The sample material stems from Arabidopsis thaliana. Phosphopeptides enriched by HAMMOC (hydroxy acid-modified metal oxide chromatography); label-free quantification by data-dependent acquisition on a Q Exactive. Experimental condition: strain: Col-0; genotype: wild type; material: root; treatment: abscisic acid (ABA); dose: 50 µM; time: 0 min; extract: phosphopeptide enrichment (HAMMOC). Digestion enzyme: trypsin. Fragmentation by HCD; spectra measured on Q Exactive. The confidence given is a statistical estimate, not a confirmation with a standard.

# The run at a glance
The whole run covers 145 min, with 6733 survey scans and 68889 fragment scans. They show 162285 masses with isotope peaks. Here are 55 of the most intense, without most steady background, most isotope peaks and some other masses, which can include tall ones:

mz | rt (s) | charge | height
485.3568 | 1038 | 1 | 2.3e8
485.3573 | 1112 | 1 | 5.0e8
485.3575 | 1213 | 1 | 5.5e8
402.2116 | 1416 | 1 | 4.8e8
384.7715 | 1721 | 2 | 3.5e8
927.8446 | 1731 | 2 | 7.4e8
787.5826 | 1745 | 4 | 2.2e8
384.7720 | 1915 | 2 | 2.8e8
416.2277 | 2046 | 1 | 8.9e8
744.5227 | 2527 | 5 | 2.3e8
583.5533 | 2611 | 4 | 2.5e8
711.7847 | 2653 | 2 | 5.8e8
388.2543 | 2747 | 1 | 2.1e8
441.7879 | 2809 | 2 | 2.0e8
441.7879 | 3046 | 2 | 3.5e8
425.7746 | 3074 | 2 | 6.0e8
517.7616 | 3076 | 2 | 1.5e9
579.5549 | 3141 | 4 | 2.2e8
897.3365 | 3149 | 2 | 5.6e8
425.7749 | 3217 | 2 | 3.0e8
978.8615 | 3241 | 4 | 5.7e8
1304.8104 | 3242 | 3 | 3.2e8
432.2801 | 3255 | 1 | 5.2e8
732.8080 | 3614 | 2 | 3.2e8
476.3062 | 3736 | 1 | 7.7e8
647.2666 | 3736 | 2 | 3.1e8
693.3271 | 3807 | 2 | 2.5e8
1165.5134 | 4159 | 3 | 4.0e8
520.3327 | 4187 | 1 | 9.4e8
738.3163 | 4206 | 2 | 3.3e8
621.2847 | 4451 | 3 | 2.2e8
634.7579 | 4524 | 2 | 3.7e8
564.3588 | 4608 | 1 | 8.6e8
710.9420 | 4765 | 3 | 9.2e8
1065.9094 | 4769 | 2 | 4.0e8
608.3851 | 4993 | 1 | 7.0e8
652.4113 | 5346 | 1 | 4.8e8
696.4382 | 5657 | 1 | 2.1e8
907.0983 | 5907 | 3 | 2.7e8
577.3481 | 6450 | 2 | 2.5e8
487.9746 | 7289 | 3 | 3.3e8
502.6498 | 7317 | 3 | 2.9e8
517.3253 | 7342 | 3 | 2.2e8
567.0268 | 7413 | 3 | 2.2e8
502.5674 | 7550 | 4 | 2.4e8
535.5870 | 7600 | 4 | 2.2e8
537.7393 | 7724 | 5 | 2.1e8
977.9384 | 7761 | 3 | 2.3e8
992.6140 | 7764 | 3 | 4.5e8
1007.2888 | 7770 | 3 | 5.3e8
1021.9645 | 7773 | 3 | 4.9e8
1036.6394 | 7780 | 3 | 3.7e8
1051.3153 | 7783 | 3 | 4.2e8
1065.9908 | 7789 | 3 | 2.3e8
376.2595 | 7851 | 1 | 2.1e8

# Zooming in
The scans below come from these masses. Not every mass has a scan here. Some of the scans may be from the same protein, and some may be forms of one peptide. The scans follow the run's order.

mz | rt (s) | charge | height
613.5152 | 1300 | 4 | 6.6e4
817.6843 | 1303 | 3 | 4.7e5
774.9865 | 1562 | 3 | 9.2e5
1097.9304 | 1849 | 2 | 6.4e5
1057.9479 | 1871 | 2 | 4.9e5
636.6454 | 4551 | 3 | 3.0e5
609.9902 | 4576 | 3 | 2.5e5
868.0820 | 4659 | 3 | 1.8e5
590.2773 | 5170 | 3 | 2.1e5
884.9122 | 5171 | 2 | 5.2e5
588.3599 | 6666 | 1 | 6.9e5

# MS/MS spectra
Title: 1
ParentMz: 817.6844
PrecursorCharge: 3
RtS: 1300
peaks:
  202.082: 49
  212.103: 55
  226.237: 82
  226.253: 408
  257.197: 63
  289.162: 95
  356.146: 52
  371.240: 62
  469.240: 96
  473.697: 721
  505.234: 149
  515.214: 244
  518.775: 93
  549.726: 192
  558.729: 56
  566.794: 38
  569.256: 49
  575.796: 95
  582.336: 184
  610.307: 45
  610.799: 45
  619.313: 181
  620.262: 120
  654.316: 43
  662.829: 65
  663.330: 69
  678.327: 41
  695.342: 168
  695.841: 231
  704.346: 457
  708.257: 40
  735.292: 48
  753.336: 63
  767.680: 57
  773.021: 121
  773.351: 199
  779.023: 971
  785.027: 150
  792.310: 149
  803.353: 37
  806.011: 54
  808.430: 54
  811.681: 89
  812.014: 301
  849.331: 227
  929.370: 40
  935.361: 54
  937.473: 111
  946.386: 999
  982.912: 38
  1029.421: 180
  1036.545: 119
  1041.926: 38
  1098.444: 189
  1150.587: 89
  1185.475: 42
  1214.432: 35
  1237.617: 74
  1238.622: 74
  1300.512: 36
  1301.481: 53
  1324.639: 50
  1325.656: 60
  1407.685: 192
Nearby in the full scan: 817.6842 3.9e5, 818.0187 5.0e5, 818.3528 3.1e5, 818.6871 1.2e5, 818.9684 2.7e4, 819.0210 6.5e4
Matched peaks:
ion	m/z
y_2+	289.16
y_4+	505.23
y_5+	620.26
y_6+	735.29
y_7+	792.31
y_8+	849.33
y_9+	946.39
y_9++	473.70
y_11+	1214.43
y_13++	708.26
y_17++	935.36
b_2+	257.20
b_3+	371.24
b_5+	582.34
b_7+	808.43
b_8+	937.47
b_8++	469.24
b_9+	1036.55
b_9++	518.78
b_10+	1150.59
b_10++	575.80
b_11+	1237.62
b_11++	619.31
b_12+	1324.64
b_12++	662.83
b_13++	753.34
y_10-H3PO4+	1029.42
y_10-H3PO4++	515.21
y_11-H3PO4++	558.73
b_10-H2O++	566.79
b_11-H2O++	610.31
b_11-NH3++	610.80
b_12-NH3++	654.32
b_13-H3PO4+	1407.69
b_13-H3PO4++	704.35
precursor-H3PO4+++	785.03
precursor-H2O+++	811.68
precursor-NH3+++	812.01
int NS	202.08
int NP	212.10
int PEE	356.15
int PEEVN	569.26
b_12++ M+1	663.33
b_11+ M+1	1238.62
Peptide candidates: {"KKNPNPEEVNSST[+79.9663]PGGDDSENR": "near certain"}

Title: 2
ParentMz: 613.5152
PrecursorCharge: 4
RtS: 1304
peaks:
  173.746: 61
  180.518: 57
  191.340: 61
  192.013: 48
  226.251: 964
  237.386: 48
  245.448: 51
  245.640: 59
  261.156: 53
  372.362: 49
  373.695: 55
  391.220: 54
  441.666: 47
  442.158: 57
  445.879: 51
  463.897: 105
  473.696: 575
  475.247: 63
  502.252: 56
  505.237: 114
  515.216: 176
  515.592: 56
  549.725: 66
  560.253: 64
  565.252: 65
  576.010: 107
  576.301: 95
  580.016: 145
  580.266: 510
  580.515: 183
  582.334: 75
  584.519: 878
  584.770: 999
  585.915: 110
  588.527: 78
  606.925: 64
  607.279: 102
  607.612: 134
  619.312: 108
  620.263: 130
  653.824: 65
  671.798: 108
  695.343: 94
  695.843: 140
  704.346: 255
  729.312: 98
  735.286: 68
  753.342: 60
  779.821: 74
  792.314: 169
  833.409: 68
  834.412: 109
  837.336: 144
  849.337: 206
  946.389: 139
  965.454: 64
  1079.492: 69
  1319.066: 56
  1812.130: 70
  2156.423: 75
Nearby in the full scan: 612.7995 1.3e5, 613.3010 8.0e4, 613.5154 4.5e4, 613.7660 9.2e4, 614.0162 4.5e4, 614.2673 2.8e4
Same neutral mass as scan 1, at another charge and at about the same time. The peaks in common include that scan's b_13++, y_4+, y_5+, y_6+, y_7+, y_8+, y_9+ and y_9++.
Matched peaks:
ion	m/z
y_4+	505.24
y_5+	620.26
y_6+	735.29
y_7+	792.31
y_8+	849.34
y_9+	946.39
y_9++	473.70
b_5+	582.33
b_11++	619.31
b_13++	753.34
y_10-H3PO4++	515.22
b_12-H2O++	653.82
b_13-H3PO4++	704.35
int PGGDD	442.16
Peptide candidates: {"KKNPNPEEVNSST[+79.9663]PGGDDSENR": "likely", "KKNPNPEEVNSS[+79.9663]TPGGDDSENR": "long shot", "KKNPNPEEVNS[+79.9663]STPGGDDSENR": "long shot"}

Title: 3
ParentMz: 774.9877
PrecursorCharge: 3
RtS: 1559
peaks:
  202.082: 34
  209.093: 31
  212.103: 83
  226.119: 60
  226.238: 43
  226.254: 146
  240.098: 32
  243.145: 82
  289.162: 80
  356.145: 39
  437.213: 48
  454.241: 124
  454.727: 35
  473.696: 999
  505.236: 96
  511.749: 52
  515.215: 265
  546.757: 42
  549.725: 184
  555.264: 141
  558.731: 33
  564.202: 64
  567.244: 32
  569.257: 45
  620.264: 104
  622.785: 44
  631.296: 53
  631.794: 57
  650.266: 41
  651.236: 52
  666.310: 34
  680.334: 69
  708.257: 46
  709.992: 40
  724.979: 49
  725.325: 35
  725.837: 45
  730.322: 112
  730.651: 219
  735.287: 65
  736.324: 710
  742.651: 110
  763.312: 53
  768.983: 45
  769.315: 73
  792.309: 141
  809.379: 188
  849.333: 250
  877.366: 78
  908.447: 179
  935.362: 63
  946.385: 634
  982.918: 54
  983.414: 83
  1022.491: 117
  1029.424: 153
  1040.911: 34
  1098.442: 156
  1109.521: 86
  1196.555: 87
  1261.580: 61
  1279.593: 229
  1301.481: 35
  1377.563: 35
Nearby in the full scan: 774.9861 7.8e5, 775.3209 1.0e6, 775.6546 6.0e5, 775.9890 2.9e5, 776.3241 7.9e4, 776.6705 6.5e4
Against scan 1, this peptide measures about 128.09 Da lighter. The peaks in common include that scan's y_5+, y_6+, y_7+, y_8+, y_9+, y_9++, y_13++ and y_17++. Moved by the same mass: that scan's b_3+ to 243.15 (b_2+ here), b_5+ to 454.24 (b_4+ here), b_7+ to 680.33 (b_6+ here), b_8+ to 809.38 (b_7+ here), b_9+ to 908.45 (b_8+ here).
Matched peaks:
ion	m/z
y_2+	289.16
y_4+	505.24
y_5+	620.26
y_6+	735.29
y_7+	792.31
y_8+	849.33
y_9+	946.39
y_9++	473.70
y_10++	564.20
y_12++	651.24
y_13++	708.26
y_17++	935.36
y_19++	1040.91
b_2+	243.15
b_4+	454.24
b_6+	680.33
b_7+	809.38
b_8+	908.45
b_8++	454.73
b_9+	1022.49
b_9++	511.75
b_10+	1109.52
b_10++	555.26
b_11+	1196.56
b_12+	1377.56
y_10-H3PO4+	1029.42
y_10-H3PO4++	515.22
y_11-H3PO4++	558.73
b_2-NH3+	226.12
b_4-NH3+	437.21
b_10-NH3++	546.76
b_12-H3PO4+	1279.59
precursor-H2O+++	768.98
precursor-NH3+++	769.32
int NS	202.08
int NP	212.10
int PEE	356.15
int PNPEE	567.24
int PEEVN	569.26
int PNPEEV	666.31
Peptide candidates: {"KNPNPEEVNSST[+79.9663]PGGDDSENR": "near certain"}

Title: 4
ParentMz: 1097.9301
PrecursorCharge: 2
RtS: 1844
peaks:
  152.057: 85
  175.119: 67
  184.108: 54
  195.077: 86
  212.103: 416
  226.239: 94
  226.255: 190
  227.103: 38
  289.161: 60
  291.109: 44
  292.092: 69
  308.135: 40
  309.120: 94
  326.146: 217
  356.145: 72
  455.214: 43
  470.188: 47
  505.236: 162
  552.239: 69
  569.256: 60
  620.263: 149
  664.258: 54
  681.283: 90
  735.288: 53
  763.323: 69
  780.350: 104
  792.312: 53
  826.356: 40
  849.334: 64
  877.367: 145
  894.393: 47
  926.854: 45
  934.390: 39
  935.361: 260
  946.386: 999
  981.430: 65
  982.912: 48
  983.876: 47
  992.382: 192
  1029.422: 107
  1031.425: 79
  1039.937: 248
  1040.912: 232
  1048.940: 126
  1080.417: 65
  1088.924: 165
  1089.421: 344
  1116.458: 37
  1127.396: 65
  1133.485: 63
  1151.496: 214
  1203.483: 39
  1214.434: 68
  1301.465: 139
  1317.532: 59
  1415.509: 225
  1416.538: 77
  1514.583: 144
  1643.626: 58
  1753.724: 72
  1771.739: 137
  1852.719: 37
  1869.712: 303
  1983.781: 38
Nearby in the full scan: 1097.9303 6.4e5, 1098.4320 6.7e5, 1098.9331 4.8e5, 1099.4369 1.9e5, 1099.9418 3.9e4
Against scan 3, this peptide measures about 128.10 Da lighter. Recurring here: scan 3's y_4+, y_5+, y_6+, y_7+, y_8+, y_9+, y_17++ and y_19++. Moved by the same mass: that scan's b_4+ to 326.15 (b_3+ here), b_6+ to 552.24 (b_5+ here), b_7+ to 681.28 (b_6+ here), b_8+ to 780.35 (b_7+ here), b_9+ to 894.39 (b_8+ here).
Matched peaks:
ion	m/z
y_1+	175.12
y_2+	289.16
y_4+	505.24
y_5+	620.26
y_6+	735.29
y_7+	792.31
y_8+	849.33
y_9+	946.39
y_10+	1127.40
y_11+	1214.43
y_12+	1301.47
y_13+	1415.51
y_14+	1514.58
y_15+	1643.63
y_17+	1869.71
y_17++	935.36
y_18++	992.38
y_19++	1040.91
b_2+	212.10
b_3+	326.15
b_5+	552.24
b_6+	681.28
b_7+	780.35
b_8+	894.39
b_9+	981.43
y_10-H3PO4+	1029.42
y_11-H3PO4+	1116.46
y_12-H3PO4+	1203.48
y_13-H3PO4+	1317.53
y_17-H3PO4+	1771.74
y_17-NH3++	926.85
y_18-NH3++	983.88
b_2-NH3+	195.08
b_3-H2O+	308.14
b_3-NH3+	309.12
b_6-NH3+	664.26
b_7-NH3+	763.32
b_8-NH3+	877.37
b_11-H3PO4+	1151.50
a_2+	184.11
precursor-H3PO4++	1048.94
precursor-H2O++	1088.92
precursor-NH3++	1089.42
int PE	227.10
int PEE	356.15
int PEEV	455.21
int NPEE	470.19
int PEEVN	569.26
Peptide candidates: {"NPNPEEVNSST[+79.9663]PGGDDSENR": "near certain"}

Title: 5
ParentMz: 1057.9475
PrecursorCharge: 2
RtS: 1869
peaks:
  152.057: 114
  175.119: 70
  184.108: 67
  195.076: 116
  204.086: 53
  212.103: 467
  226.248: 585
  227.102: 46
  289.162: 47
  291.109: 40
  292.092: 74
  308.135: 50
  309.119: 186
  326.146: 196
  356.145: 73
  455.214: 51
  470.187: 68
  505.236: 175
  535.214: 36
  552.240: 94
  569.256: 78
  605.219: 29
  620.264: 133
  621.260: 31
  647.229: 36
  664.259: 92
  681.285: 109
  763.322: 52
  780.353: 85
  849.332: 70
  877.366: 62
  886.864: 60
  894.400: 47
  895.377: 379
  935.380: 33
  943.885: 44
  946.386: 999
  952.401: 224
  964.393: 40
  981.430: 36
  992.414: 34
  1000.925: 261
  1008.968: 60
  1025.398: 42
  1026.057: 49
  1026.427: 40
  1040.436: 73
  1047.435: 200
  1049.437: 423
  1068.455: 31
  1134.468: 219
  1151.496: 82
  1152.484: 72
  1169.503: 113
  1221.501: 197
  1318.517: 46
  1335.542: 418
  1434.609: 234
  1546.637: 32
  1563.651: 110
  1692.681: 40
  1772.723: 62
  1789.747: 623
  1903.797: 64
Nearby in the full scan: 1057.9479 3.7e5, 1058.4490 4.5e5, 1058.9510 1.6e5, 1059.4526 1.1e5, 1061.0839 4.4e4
Against scan 4, the neutral mass is about 79.97 Da lighter. Shared peaks include scan 4's b_8+, b_9+, y_1+, y_2+, y_4+, y_5+, y_8+ and y_9+. Shifted by that mass: scan 4's y_10+ to 1047.44, y_11+ to 1134.47, y_12+ to 1221.50, y_13+ to 1335.54, y_14+ to 1434.61.
Matched peaks:
ion	m/z
y_1+	175.12
y_2+	289.16
y_4+	505.24
y_5+	620.26
y_8+	849.33
y_9+	946.39
y_10+	1047.44
y_11+	1134.47
y_12+	1221.50
y_13+	1335.54
y_14+	1434.61
y_15+	1563.65
y_16+	1692.68
y_17+	1789.75
y_17++	895.38
y_18+	1903.80
y_18++	952.40
y_19++	1000.93
b_2+	212.10
b_3+	326.15
b_5+	552.24
b_6+	681.29
b_7+	780.35
b_8+	894.40
b_9+	981.43
b_10+	1068.46
b_11+	1169.50
y_13-NH3+	1318.52
y_15-NH3+	1546.64
y_17-NH3+	1772.72
y_17-NH3++	886.86
y_18-NH3++	943.89
y_19-NH3++	992.41
b_2-NH3+	195.08
b_3-H2O+	308.14
b_3-NH3+	309.12
b_5-NH3+	535.21
b_6-NH3+	664.26
b_7-NH3+	763.32
b_8-NH3+	877.37
b_9-NH3+	964.39
b_11-H2O+	1151.50
b_11-NH3+	1152.48
a_2+	184.11
precursor-NH3++	1049.44
int PE	227.10
int PEE	356.15
int PEEV	455.21
int NPEE	470.19
int PEEVN	569.26
Peptide candidates: {"NPNPEEVNSSTPGGDDSENR": "near certain"}

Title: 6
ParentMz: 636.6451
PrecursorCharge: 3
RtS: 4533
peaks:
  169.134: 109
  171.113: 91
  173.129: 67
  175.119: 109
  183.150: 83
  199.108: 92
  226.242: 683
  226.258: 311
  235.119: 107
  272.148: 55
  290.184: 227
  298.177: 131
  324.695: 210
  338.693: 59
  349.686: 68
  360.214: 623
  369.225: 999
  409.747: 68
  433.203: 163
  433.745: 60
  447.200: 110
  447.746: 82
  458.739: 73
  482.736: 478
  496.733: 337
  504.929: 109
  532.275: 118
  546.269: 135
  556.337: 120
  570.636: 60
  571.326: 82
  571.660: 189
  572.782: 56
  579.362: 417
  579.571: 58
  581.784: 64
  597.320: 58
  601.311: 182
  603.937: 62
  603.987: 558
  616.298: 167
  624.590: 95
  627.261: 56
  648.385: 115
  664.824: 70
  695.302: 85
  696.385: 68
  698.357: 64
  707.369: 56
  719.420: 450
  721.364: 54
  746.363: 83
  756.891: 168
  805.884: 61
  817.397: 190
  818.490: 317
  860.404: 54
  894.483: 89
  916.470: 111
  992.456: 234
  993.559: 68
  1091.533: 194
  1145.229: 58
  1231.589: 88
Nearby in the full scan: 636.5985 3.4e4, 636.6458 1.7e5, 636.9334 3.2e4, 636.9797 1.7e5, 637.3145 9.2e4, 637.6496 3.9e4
Matched peaks:
ion	m/z
y_1+	175.12
y_3+	369.23
y_5+	579.36
y_5++	290.18
y_6+	746.36
y_7+	817.40
y_8+	916.47
y_8++	458.74
y_14++	805.88
b_2+	199.11
b_3+	298.18
b_8++	447.20
b_9+	992.46
b_9++	496.73
b_10+	1091.53
b_10++	546.27
b_11++	581.78
y_6-H3PO4+	648.39
y_6-H3PO4++	324.70
y_7-H3PO4+	719.42
y_7-H3PO4++	360.21
y_8-H3PO4+	818.49
y_8-H3PO4++	409.75
y_11-H3PO4++	556.34
y_14-H3PO4++	756.89
b_6-H3PO4+	601.31
b_7-H3PO4+	698.36
b_7-H3PO4++	349.69
b_9-H3PO4+	894.48
b_9-H3PO4++	447.75
b_10-H3PO4+	993.56
b_11-H2O++	572.78
b_12-H3PO4+	1231.59
b_12-H3PO4++	616.30
b_13-H3PO4++	664.82
b_14-H3PO4++	721.36
a_2+	171.11
precursor-H3PO4+++	603.99
int PH	235.12
Peptide candidates: {"TPVPHS[+79.9663]PPVVAS[+79.9663]PIPPR": "near certain"}

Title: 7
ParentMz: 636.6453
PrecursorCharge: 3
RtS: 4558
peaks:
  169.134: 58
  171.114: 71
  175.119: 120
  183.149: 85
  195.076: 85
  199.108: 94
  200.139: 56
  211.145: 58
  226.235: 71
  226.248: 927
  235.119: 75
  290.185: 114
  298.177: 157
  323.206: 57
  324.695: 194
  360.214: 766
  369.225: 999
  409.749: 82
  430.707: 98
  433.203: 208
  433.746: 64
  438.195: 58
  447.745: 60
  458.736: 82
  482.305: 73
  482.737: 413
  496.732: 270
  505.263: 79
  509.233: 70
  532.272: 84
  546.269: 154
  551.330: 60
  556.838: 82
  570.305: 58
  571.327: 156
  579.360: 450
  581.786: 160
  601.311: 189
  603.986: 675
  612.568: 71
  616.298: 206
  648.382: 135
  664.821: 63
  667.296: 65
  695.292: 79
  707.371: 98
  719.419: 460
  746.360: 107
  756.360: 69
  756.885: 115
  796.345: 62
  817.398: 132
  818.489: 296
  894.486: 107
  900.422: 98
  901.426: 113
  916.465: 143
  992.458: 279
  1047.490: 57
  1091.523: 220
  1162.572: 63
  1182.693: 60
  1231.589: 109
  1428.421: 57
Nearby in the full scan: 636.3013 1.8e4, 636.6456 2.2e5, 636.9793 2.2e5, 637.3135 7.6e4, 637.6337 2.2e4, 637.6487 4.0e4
Same precursor as scan 6 and at about the same time. Recurring here: scan 6's y_1+, y_3+, y_5+, y_5++, y_6+, y_7+, y_8+ and y_8++.
Matched peaks:
ion	m/z
y_1+	175.12
y_3+	369.23
y_4+	482.31
y_5+	579.36
y_5++	290.19
y_6+	746.36
y_7+	817.40
y_8+	916.47
y_8++	458.74
b_2+	199.11
b_3+	298.18
b_7+	796.35
b_9+	992.46
b_9++	496.73
b_10+	1091.52
b_10++	546.27
b_11+	1162.57
b_11++	581.79
y_6-H3PO4+	648.38
y_6-H3PO4++	324.70
y_7-H3PO4+	719.42
y_7-H3PO4++	360.21
y_8-H3PO4+	818.49
y_8-H3PO4++	409.75
y_14-H3PO4++	756.89
b_6-H3PO4+	601.31
b_8-H2O++	438.20
b_9-H3PO4+	894.49
b_9-H3PO4++	447.75
b_12-H3PO4+	1231.59
b_12-H3PO4++	616.30
b_13-H3PO4++	664.82
a_2+	171.11
precursor-H3PO4+++	603.99
int PI-CO	183.15
int PI	211.15
int PH	235.12
int PVPHS[+79.9663]P	695.29
Peptide candidates: {"TPVPHS[+79.9663]PPVVAS[+79.9663]PIPPR": "near certain"}

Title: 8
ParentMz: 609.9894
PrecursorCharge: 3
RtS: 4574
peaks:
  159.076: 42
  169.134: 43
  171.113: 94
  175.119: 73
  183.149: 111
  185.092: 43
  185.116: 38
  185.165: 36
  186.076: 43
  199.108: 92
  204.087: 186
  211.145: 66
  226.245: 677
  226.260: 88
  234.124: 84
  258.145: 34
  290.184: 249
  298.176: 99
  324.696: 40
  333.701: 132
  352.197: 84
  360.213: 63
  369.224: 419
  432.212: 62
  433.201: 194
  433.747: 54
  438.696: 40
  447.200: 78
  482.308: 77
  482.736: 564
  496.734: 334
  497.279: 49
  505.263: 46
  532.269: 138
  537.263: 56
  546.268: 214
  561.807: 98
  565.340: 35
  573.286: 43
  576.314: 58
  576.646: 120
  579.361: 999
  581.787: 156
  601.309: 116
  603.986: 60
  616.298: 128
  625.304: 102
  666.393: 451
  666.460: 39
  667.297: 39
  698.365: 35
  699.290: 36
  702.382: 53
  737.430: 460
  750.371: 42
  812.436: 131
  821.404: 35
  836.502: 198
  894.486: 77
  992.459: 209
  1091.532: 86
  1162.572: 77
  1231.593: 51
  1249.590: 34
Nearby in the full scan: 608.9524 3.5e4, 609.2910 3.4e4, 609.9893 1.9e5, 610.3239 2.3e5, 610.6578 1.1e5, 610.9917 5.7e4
Compared with scan 6, the neutral mass is about 79.97 Da lighter. The peaks in common include scan 6's b_9++, b_10+, b_10++, b_11++, y_1+, y_3+, y_5+ and y_5++. Shifted by that mass: that scan's y_6+ to 666.39, y_7+ to 737.43, y_8+ to 836.50.
Matched peaks:
ion	m/z
y_1+	175.12
y_3+	369.22
y_3++	185.12
y_4+	482.31
y_5+	579.36
y_5++	290.18
y_6+	666.39
y_6++	333.70
y_7+	737.43
y_8+	836.50
y_11++	565.34
b_2+	199.11
b_3+	298.18
b_6+	699.29
b_8++	447.20
b_9+	992.46
b_9++	496.73
b_10+	1091.53
b_10++	546.27
b_11+	1162.57
b_11++	581.79
b_12+	1249.59
b_12++	625.30
y_3-NH3+	352.20
y_6-H2O++	324.70
y_7-H2O++	360.21
b_6-H3PO4+	601.31
b_7-H3PO4+	698.37
b_9-H3PO4+	894.49
b_10-H3PO4++	497.28
b_10-H2O++	537.26
b_12-H2O+	1231.59
b_12-H3PO4++	576.31
b_12-H2O++	616.30
a_2+	171.11
precursor-H2O+++	603.99
int AS	159.08
int PI-CO	183.15
int SP	185.09
int PI	211.15
int VAS	258.15
Peptide candidates: {"TPVPHS[+79.9663]PPVVASPIPPR": "near certain"}

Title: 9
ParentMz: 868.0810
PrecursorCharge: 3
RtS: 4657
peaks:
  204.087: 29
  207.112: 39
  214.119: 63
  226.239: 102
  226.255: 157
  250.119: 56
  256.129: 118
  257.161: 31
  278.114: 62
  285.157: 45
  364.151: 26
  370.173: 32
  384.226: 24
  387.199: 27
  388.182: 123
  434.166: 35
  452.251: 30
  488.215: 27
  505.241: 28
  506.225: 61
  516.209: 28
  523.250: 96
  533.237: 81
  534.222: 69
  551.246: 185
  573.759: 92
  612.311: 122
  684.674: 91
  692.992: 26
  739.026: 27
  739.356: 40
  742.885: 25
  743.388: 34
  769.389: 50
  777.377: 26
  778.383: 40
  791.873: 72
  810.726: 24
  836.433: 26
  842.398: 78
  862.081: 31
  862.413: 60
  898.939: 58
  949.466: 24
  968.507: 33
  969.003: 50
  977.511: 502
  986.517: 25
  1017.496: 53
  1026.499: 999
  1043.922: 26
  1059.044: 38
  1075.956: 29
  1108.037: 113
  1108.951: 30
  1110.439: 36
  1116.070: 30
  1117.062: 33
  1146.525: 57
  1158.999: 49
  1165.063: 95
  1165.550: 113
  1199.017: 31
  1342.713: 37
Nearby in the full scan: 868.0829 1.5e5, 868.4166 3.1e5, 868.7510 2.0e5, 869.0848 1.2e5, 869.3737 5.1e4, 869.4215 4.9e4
Matched peaks:
ion	m/z
y_3+	387.20
y_5+	612.31
y_9++	573.76
y_13++	791.87
y_14++	842.40
y_15++	898.94
y_16++	949.47
y_18++	1026.50
y_19++	1108.04
y_20++	1165.06
b_4+	388.18
b_5+	551.25
y_7-H3PO4+	778.38
y_13-H3PO4++	742.89
y_18-H3PO4++	977.51
y_18-H2O++	1017.50
y_19-H3PO4++	1059.04
y_20-H3PO4++	1116.07
b_3-H2O+	256.13
b_4-H2O+	370.17
b_5-H2O+	533.24
b_5-NH3+	534.22
a_5+	523.25
precursor-H2O+++	862.08
precursor-NH3+++	862.41
int VN	214.12
int NY-CO	250.12
int NY	278.11
y_13-H3PO4++ M+1	743.39
Peptide candidates: {"SSVNYPGTLTPLEPNRPS[+79.9663]PQPDR": "near certain"}

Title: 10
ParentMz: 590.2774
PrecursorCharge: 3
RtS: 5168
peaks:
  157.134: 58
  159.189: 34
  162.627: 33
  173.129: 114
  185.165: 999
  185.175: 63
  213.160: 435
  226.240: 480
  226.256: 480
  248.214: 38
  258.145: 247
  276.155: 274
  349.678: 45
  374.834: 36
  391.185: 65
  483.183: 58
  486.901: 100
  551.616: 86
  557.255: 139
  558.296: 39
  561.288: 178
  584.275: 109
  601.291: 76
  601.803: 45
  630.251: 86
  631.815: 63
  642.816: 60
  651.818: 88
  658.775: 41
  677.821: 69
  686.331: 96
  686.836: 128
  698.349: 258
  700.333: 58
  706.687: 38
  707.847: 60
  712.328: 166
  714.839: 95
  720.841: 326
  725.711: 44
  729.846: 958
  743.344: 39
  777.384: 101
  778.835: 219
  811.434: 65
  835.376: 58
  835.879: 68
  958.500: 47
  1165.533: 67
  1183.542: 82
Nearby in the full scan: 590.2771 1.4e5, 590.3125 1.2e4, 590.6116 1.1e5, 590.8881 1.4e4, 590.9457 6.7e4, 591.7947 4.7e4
Matched peaks:
ion	m/z
y_2+	276.16
y_3+	391.19
y_5+	561.29
y_6+	698.35
y_6++	349.68
y_7+	811.43
y_8+	958.50
y_10++	601.29
y_11++	651.82
y_13++	778.84
y_14++	835.38
y_14+++	557.26
b_2+	213.16
y_2-H2O+	258.15
y_11-H2O++	642.82
y_12-H3PO4++	686.33
y_13-H3PO4++	729.85
a_2+	185.17
precursor-H2O+++	584.28
y_12-H3PO4++ M+1	686.84
y_14++ M+1	835.88
Peptide candidates: {"VLSS[+79.9663]TENFIHGLDEK": "toss-up", "VLSST[+79.9663]ENFIHGLDEK": "toss-up"}

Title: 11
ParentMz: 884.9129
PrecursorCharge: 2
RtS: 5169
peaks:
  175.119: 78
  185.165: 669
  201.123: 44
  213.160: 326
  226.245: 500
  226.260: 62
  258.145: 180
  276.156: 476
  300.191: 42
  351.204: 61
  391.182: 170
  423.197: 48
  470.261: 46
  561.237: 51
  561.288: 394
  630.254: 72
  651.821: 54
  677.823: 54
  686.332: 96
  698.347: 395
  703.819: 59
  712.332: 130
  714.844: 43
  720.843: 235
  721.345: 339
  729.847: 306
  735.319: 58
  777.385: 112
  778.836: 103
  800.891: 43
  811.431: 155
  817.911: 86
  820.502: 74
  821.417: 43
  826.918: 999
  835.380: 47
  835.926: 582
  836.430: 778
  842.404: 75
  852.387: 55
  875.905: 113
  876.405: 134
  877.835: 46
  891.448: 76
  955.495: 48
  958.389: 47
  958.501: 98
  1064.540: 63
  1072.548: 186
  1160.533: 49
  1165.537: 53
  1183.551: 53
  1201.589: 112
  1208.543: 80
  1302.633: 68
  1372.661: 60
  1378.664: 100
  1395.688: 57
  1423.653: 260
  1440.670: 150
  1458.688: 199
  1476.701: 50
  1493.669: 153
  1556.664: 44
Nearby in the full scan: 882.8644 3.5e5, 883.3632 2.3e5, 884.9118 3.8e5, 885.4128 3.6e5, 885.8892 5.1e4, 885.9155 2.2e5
Matched peaks:
ion	m/z
y_2+	276.16
y_3+	391.18
y_5+	561.29
y_6+	698.35
y_7+	811.43
y_8+	958.50
y_9+	1072.55
y_10+	1201.59
y_11+	1302.63
y_11++	651.82
y_12++	735.32
y_13+	1556.66
y_13++	778.84
y_14++	835.38
b_2+	213.16
b_3+	300.19
b_8+	958.39
b_10+	1208.54
b_13+	1493.67
y_2-H2O+	258.15
y_12-H3PO4++	686.33
y_13-H3PO4+	1458.69
y_13-H3PO4++	729.85
b_5-H3PO4+	470.26
b_13-H3PO4+	1395.69
a_2+	185.17
precursor-H3PO4++	835.93
precursor-H2O++	875.91
precursor-NH3++	876.41
int LS	201.12
int HGLD	423.20
precursor-H3PO4++ M+1	836.43
Peptide candidates: {"VLSS[+79.9663]TENFIHGLDEK": "near certain"}

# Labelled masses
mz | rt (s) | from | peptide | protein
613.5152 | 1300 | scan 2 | KKNPNPEEVNSST[+79.9663]PGGDDSENR (site uncertain) | REM19
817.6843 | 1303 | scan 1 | KKNPNPEEVNSST[+79.9663]PGGDDSENR | REM19
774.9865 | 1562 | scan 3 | KNPNPEEVNSST[+79.9663]PGGDDSENR | REM19
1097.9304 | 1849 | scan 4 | NPNPEEVNSST[+79.9663]PGGDDSENR | REM19
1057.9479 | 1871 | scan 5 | NPNPEEVNSSTPGGDDSENR | REM19
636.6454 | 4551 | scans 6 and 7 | TPVPHS[+79.9663]PPVVAS[+79.9663]PIPPR | SEC23A
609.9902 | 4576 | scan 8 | TPVPHS[+79.9663]PPVVASPIPPR | SEC23A
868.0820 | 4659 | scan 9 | SSVNYPGTLTPLEPNRPS[+79.9663]PQPDR | SEC23A
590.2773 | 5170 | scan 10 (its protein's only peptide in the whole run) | VLSS[+79.9663]TENFIHGLDEK (site uncertain) | ACLA-3 (rests on one peptide)
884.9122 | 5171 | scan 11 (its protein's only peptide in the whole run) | VLSS[+79.9663]TENFIHGLDEK | ACLA-3 (rests on one peptide)
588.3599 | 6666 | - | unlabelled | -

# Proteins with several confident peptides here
- Scans 1, 2, 3, 4 and 5: 3 peptides of B3 domain-containing protein REM19 (REM19, Q9XIB5). These scans cover residues 72-93 of its 226 residues.
- Scans 6, 7, 8 and 9: 2 peptides of Protein transport protein SEC23 A (SEC23A, Q84WV4). These scans cover residues 7-46 of its 880 residues.